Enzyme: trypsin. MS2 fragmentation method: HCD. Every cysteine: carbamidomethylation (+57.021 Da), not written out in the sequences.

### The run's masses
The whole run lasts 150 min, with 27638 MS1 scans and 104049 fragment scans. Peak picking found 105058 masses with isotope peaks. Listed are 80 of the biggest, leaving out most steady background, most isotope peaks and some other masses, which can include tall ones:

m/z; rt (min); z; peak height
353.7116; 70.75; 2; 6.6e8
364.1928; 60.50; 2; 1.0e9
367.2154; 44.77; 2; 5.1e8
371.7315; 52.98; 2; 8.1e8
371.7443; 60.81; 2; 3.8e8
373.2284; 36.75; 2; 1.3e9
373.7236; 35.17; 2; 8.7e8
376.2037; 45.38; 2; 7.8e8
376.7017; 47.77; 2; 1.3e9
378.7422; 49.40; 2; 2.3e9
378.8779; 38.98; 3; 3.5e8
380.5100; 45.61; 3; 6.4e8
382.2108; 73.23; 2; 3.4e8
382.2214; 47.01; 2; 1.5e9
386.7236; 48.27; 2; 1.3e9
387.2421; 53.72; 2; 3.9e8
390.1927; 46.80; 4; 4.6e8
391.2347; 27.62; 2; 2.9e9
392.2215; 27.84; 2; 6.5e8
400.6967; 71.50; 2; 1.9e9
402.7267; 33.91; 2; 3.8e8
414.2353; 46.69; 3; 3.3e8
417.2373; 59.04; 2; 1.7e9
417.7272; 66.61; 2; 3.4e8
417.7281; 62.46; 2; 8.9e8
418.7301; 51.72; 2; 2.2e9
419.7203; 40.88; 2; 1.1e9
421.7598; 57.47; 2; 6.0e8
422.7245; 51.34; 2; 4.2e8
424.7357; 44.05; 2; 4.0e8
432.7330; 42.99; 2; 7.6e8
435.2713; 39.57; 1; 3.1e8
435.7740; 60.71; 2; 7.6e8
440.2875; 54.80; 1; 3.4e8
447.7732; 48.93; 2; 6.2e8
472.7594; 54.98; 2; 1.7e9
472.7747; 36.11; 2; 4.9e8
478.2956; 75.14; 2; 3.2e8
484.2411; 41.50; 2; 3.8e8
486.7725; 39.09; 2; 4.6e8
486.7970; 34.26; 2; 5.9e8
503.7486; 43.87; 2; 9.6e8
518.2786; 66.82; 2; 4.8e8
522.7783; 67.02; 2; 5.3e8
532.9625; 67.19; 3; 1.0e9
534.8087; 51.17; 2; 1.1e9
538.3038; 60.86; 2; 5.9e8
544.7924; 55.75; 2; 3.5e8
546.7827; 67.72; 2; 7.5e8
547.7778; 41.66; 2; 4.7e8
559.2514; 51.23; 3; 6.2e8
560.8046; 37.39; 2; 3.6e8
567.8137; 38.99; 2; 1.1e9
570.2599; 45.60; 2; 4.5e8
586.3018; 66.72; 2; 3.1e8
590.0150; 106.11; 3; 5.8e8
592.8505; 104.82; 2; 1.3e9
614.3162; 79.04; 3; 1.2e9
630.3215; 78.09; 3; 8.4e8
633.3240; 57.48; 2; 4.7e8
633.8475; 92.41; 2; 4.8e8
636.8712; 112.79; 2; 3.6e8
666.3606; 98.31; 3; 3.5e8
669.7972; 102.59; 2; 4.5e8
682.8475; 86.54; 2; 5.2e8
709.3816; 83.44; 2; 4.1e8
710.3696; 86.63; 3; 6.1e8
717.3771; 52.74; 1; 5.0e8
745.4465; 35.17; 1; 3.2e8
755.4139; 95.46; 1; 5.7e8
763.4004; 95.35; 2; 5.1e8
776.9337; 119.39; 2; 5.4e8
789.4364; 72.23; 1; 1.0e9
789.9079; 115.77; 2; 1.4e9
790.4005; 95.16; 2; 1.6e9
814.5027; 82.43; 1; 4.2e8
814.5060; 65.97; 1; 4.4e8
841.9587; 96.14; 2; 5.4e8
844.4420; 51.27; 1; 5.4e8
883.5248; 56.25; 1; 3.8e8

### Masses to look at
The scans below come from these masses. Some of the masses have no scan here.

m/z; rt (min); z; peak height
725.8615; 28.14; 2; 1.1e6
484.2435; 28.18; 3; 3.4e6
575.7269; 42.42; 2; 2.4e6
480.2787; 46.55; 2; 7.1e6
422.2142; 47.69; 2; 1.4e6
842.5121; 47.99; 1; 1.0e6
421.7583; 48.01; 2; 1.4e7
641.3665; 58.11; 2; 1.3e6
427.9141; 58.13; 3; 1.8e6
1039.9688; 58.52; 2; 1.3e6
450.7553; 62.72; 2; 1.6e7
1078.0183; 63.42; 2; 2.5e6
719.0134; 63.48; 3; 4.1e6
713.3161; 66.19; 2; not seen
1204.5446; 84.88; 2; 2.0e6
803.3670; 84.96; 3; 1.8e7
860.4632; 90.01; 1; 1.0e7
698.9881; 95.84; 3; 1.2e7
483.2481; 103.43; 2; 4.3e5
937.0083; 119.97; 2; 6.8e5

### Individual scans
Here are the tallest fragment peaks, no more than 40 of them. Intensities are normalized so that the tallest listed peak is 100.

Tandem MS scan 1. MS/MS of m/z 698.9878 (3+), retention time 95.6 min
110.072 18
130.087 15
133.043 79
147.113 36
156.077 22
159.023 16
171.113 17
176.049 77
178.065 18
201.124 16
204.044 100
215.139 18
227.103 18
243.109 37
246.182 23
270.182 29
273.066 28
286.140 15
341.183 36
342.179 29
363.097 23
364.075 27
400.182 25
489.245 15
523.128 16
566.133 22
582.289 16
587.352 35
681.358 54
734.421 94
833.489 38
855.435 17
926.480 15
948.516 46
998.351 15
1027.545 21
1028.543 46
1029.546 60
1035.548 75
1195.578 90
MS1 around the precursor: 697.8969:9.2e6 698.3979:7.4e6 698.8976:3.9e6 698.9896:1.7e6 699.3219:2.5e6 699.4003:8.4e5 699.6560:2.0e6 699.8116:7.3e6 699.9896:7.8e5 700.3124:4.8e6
Marked peaks: 156.077 [y1], 243.109 [y2], 342.179 [y3], 681.358 [y6], 341.183 [y6^2], 215.139 [a2], 110.072 [immonium H], 133.043 [immonium C(cam)]
What it could be:
1. EIEEHCSMLGLDPEIVSH, 60%
2. other, 40%

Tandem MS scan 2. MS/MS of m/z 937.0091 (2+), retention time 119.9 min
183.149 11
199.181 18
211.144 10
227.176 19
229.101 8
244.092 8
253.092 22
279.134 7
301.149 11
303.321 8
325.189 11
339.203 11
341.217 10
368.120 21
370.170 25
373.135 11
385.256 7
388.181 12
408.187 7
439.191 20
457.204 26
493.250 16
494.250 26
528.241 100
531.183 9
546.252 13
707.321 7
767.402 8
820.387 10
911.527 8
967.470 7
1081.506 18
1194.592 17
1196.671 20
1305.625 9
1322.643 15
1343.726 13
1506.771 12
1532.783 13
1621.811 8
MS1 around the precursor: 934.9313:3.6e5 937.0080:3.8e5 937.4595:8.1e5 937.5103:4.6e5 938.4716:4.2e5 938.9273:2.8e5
Marked peaks: 707.321 [y6], 820.387 [y7], 967.470 [y8], 1081.506 [y9], 1194.592 [y10], 1322.643 [y11], 1532.783 [y13], 227.176 [b2], 341.217 [b3], 1305.625 [y11-17], 199.181 [a2], 339.203 [internal-PIQ]
What it could be:
1. ILNPIQINFLEDTTNK, 90%
Probably mixed in: DHDYFGEVALLNDLPR, 2+, precursor 937.46. Ions: 253.092 [b2], 368.120 [b3], 385.256 [y3], 531.183 [b4], 911.527 [y8], 1343.726 [y12], 1621.811 [y14]

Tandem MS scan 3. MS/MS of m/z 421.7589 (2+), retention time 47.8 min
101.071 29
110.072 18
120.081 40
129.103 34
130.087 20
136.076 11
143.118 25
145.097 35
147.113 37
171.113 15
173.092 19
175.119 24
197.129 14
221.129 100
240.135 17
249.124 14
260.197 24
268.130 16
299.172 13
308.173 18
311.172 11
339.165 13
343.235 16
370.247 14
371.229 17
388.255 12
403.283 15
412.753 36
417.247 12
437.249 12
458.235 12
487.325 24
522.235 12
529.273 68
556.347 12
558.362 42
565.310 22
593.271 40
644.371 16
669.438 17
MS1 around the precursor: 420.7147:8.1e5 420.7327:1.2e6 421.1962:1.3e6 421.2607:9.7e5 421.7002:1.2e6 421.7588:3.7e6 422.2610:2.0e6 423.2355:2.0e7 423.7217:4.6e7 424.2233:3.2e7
Marked peaks: 147.113 [y1], 260.197 [y2], 388.255 [y3], 487.325 [y4], 558.362 [y5], 129.103 [y1-18], 130.087 [y1-17], 370.247 [y3-18], 371.229 [y3-17], 268.130 [b3-17], 339.165 [b4-17], 437.249 [b5-18], 565.310 [b6-18], 101.071 [a1], 412.753 [parent-18^2], 299.172 [internal-AVQ]
What it could be:
1. QGVAVQLK, 99%

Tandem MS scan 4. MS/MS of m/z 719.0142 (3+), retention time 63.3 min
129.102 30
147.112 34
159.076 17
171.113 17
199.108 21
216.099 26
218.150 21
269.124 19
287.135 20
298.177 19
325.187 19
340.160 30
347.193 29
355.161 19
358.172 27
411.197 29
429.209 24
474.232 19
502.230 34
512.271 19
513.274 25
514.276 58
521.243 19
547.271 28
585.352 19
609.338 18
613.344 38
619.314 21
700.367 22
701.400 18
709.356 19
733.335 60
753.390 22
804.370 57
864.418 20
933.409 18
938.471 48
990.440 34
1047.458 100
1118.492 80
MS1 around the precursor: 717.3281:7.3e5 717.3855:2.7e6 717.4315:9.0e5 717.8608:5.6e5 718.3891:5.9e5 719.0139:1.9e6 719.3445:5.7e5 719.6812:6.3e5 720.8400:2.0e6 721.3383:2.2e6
Marked peaks: 147.112 [y1], 347.193 [y3], 547.271 [y5], 733.335 [y7], 804.370 [y8], 933.409 [y9], 990.440 [y10], 1047.458 [y11], 1118.492 [y12], 159.076 [b2], 216.099 [b3], 287.135 [b4], 358.172 [b5], 429.209 [b6], 753.390 [b10], 938.471 [b13], 129.102 [y1-18], 269.124 [b4-18], 340.160 [b5-18], 411.197 [b6-18], 171.113 [internal-VA], 325.187 [internal-PAGV]
What it could be:
1. SAGAAAPAGVAGGVAGGEAGEAEAEK, 99%

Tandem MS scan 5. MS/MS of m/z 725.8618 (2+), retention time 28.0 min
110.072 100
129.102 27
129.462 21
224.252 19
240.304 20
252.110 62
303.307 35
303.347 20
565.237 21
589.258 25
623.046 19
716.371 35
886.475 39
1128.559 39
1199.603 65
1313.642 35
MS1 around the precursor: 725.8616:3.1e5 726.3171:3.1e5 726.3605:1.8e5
Marked peaks: 716.371 [y6], 886.475 [y8], 1128.559 [y10], 1199.603 [y11], 1313.642 [y12], 252.110 [b2], 565.237 [b5], 110.072 [immonium H]
What it could be:
1. HNANQAVVQEANR, 90%

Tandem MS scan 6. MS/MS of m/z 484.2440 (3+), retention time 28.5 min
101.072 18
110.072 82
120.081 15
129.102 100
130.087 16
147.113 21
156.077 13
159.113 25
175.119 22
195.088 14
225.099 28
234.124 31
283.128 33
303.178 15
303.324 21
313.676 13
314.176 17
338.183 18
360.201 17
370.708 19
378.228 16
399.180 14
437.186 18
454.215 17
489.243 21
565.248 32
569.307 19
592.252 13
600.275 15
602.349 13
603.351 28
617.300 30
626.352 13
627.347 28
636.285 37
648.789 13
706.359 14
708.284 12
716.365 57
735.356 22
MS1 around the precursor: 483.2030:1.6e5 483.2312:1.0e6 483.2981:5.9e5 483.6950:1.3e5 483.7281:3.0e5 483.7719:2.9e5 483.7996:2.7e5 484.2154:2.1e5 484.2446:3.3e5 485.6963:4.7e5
Marked peaks: 175.119 [y1], 360.201 [y3], 489.243 [y4], 617.300 [y5], 716.365 [y6], 437.186 [b4], 565.248 [b5], 283.128 [b5^2], 636.285 [b6], 735.356 [b7], 600.275 [y5-17], 101.072 [immonium Q], 110.072 [immonium H]
What it could be:
1. HNANQAVVQEANR, 99%

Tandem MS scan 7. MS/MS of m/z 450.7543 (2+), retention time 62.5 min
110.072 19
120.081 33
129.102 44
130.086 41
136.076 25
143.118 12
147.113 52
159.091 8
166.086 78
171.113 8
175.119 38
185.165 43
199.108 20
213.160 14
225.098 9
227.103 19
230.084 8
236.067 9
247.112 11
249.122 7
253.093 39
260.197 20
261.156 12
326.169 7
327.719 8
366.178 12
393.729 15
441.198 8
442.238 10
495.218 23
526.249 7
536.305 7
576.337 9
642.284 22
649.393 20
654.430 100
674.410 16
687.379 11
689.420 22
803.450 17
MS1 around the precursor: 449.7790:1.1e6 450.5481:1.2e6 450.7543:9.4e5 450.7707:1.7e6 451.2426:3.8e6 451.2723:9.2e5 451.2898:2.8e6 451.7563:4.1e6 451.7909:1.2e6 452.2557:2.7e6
Marked peaks: 147.113 [y1], 260.197 [y2], 674.410 [y6], 227.103 [b2], 326.169 [b3], 129.102 [y1-18], 130.086 [y1-17], 199.108 [a2], 442.238 [parent-17^2]
What it could be:
1. EPVSDILK, 75%
2. PEVIDVTK, 5%
3. other, 20%
The evidence is split between these peptides.
Probably mixed in: DHLEFLK, 2+, precursor 451.24. Ions: 253.093 [b2], 366.178 [b3], 495.218 [b4], 536.305 [y4], 642.284 [b5], 649.393 [y5]

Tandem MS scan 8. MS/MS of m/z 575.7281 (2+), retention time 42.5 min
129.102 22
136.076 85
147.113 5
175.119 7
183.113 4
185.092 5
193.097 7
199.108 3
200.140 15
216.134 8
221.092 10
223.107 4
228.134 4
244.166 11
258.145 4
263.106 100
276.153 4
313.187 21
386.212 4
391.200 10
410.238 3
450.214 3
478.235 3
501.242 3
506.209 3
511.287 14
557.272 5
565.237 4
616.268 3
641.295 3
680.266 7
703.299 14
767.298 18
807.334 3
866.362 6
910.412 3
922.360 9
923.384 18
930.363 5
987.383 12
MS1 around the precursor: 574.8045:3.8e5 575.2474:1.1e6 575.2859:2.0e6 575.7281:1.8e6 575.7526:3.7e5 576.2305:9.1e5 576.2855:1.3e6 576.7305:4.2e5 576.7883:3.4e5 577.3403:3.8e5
Marked peaks: no assignments
What it could be: no reliable match

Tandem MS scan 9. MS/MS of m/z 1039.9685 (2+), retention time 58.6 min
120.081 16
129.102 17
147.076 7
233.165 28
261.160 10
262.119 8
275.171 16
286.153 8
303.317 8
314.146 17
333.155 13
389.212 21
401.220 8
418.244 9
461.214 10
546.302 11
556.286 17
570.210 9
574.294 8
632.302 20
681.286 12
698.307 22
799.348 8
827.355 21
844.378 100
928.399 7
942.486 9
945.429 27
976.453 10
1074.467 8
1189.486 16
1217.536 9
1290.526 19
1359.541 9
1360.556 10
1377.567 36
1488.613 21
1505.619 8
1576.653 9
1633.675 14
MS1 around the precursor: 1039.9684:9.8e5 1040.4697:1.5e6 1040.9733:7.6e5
Marked peaks: 147.076 [y1], 275.171 [y2], 389.212 [y3], 632.302 [y5], 844.378 [y7], 945.429 [y8], 1074.467 [y9], 1189.486 [y10], 1290.526 [y11], 1377.567 [y12], 1505.619 [y13], 1576.653 [y14], 1633.675 [y15], 261.160 [b2], 574.294 [b7], 827.355 [y7-17], 928.399 [y8-17], 1359.541 [y12-18], 1360.556 [y12-17], 1488.613 [y13-17], 556.286 [b7-18], 1217.536 [b13-18], 233.165 [a2], 546.302 [a7], 262.119 [internal-FGG], 333.155 [internal-FGGA], 570.210 [internal-PDNEN], 698.307 [internal-PDNENK], 120.081 [immonium F]
What it could be:
1. LFGGAGAQSTDETPDNENKQ, 99%

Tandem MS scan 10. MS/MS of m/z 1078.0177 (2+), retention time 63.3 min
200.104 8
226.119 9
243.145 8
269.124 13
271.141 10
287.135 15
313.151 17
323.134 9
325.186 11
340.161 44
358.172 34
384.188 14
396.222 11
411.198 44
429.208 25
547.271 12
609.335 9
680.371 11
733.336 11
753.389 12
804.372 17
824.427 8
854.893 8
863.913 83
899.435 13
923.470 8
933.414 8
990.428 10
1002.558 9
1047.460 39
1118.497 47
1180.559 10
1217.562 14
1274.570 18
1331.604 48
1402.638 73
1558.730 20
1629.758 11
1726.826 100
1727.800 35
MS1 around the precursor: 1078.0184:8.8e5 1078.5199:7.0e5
Same neutral mass as scan 4, in a different charge state and at about the same time. Recurring here: that scan's b10, y5, y7, y8, y9, y10, y11 and y12.
Marked peaks: 547.271 [y5], 733.336 [y7], 804.372 [y8], 933.414 [y9], 990.428 [y10], 1047.460 [y11], 1118.497 [y12], 1217.562 [y13], 1274.570 [y14], 1331.604 [y15], 1402.638 [y16], 1558.730 [y18], 1629.758 [y19], 1726.826 [y20], 863.913 [y20^2], 899.435 [y21^2], 287.135 [b4], 358.172 [b5], 429.208 [b6], 753.389 [b10], 824.427 [b11], 269.124 [b4-18], 340.161 [b5-18], 411.198 [b6-18], 200.104 [internal-AGA], 226.119 [internal-PAG], 271.141 [internal-AGAA], 325.186 [internal-PAGV], 396.222 [internal-PAGVA]
What it could be:
1. SAGAAAPAGVAGGVAGGEAGEAEAEK, 99%

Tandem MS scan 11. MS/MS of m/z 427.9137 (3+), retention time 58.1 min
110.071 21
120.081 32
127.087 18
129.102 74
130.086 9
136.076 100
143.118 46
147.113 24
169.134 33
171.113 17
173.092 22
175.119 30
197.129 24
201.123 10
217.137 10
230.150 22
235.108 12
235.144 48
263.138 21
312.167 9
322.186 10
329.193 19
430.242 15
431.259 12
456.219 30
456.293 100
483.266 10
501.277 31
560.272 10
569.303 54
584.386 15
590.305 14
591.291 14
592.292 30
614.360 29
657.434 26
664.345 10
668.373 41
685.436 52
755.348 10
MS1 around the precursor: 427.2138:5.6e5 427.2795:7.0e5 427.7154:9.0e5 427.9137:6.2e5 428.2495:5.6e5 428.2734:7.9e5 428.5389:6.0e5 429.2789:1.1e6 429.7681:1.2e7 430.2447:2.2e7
Marked peaks: 175.119 [y1], 329.193 [y3], 430.242 [y4], 501.277 [y5], 614.360 [y6], 456.219 [b4], 569.303 [b5], 668.373 [b6], 312.167 [y3-17], 483.266 [y5-18]
What it could be:
1. SRPDIVIATPGR, 99%

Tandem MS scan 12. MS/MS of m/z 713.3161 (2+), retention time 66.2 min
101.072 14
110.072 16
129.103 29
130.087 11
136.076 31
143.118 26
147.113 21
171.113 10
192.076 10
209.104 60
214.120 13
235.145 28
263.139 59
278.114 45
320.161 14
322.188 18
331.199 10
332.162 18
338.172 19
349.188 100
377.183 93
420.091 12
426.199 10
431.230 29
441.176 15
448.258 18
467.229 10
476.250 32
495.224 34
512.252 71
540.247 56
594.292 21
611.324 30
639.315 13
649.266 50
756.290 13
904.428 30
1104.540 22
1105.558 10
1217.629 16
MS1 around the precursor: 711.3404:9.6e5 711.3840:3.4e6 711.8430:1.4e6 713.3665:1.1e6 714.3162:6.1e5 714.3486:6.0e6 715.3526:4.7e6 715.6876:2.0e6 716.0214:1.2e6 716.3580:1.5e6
Marked peaks: 147.113 [y1], 756.290 [y5], 171.113 [b2], 129.103 [y1-18], 130.087 [y1-17], 143.118 [a2], 101.072 [immonium Q]
What it could be:
1. AVQEELDW(+31.99)M(+15.99)EK, 40%
2. other, 60%

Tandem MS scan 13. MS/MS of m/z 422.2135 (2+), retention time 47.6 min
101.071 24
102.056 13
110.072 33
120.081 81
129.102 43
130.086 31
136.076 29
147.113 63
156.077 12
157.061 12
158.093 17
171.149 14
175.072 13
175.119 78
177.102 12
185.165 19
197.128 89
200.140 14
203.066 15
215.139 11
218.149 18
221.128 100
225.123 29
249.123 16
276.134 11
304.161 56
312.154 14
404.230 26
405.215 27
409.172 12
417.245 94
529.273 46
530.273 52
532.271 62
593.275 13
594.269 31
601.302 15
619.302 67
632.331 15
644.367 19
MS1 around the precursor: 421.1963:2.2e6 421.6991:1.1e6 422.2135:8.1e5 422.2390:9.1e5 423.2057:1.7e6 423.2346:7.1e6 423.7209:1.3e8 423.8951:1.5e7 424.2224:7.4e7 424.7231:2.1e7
Marked peaks: 175.119 [y1], 304.161 [y2], 417.245 [y3], 532.271 [y4], 619.302 [y5], 225.123 [b2], 312.154 [b3], 158.093 [y1-17], 409.172 [b4-18], 197.128 [a2], 101.071 [immonium Q], 102.056 [immonium E]
What it could be:
1. (-17.03)-QLSDLER, 50%
2. (-17.03)-QISDLER, 50%
The I/L forms fit the peaks equally well.

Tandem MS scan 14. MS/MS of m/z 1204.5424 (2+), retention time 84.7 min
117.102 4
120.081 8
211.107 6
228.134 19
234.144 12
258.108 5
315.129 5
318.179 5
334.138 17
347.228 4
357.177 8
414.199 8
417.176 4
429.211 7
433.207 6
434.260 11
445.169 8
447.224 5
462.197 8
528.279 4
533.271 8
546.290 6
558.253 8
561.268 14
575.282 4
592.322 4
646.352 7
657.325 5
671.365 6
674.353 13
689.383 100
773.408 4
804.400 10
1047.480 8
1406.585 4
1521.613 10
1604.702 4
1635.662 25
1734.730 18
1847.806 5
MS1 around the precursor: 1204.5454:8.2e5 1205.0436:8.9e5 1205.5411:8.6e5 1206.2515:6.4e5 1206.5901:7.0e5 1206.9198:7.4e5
Marked peaks: 234.144 [y2], 347.228 [y3], 434.260 [y4], 592.322 [y6], 689.383 [y7], 804.400 [y8], 1047.480 [y10], 1406.585 [y13], 1521.613 [y14], 1635.662 [y15], 1734.730 [y16], 1847.806 [y17], 228.134 [b2], 357.177 [b3], 414.199 [b4], 561.268 [b5], 674.353 [b6], 773.408 [b7], 671.365 [y7-18], 211.107 [b2-17], 657.325 [b6-17], 533.271 [a5], 646.352 [a6], 258.108 [internal-QE], 315.129 [internal-QEG], 318.179 [internal-GFI], 334.138 [internal-EGF], 447.224 [internal-EGFI], 462.197 [internal-QEGF], 120.081 [immonium F]
What it could be:
1. VQEGFIVNDDDENEDPGTSISK, 99%

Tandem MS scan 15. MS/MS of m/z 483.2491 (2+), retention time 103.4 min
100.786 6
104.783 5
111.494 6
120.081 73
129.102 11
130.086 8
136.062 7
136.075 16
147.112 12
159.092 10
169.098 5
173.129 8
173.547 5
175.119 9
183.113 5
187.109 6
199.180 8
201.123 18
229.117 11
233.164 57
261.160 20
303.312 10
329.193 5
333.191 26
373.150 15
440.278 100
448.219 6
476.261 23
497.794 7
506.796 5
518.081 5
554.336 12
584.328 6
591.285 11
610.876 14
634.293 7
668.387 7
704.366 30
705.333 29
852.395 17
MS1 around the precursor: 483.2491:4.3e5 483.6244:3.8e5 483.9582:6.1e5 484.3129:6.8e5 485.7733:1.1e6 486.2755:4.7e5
Marked peaks: 147.112 [y1], 333.191 [y2], 448.219 [y3], 634.293 [y4], 705.333 [y5], 852.395 [y6], 261.160 [b2], 129.102 [y1-18], 130.086 [y1-17], 233.164 [a2], 373.150 [internal-AWD], 120.081 [immonium F], 159.092 [immonium W]
What it could be:
1. IFAWDWK, 95%

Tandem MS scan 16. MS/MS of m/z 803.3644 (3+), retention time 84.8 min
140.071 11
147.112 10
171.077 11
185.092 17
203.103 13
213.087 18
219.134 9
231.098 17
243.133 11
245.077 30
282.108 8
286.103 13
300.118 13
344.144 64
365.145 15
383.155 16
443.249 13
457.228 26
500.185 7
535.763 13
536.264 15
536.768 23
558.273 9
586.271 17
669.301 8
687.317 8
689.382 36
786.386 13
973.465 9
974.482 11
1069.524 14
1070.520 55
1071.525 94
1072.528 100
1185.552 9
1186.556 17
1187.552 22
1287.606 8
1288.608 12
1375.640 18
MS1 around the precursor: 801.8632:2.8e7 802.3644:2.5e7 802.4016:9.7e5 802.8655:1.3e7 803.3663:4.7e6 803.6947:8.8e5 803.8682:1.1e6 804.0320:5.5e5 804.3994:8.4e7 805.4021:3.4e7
Marked peaks: 147.112 [y1], 689.382 [y7], 786.386 [y8-18]
What it could be:
1. VQEGFIVNDDDENEDPGTSISK, 60%
2. other, 40%

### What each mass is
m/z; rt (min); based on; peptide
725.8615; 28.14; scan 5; HNANQAVVQEANR
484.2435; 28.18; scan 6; HNANQAVVQEANR
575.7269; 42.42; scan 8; unknown
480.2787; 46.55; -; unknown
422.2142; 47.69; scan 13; (-17.03)-QLSDLER (I or L uncertain)
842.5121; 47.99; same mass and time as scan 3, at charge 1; QGVAVQLK
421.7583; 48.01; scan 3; QGVAVQLK
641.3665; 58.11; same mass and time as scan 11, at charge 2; SRPDIVIATPGR
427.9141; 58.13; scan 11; SRPDIVIATPGR
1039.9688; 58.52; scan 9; LFGGAGAQSTDETPDNENKQ
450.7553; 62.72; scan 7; EPVSDILK (uncertain)
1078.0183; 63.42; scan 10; SAGAAAPAGVAGGVAGGEAGEAEAEK
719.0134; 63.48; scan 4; SAGAAAPAGVAGGVAGGEAGEAEAEK
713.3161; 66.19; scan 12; AVQEELDW(+31.99)M(+15.99)EK (only a guess)
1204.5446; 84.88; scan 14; VQEGFIVNDDDENEDPGTSISK
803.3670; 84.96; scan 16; VQEGFIVNDDDENEDPGTSISK (uncertain)
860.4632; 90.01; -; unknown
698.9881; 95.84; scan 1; EIEEHCSMLGLDPEIVSH (uncertain)
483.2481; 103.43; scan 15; IFAWDWK
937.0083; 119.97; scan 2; ILNPIQINFLEDTTNK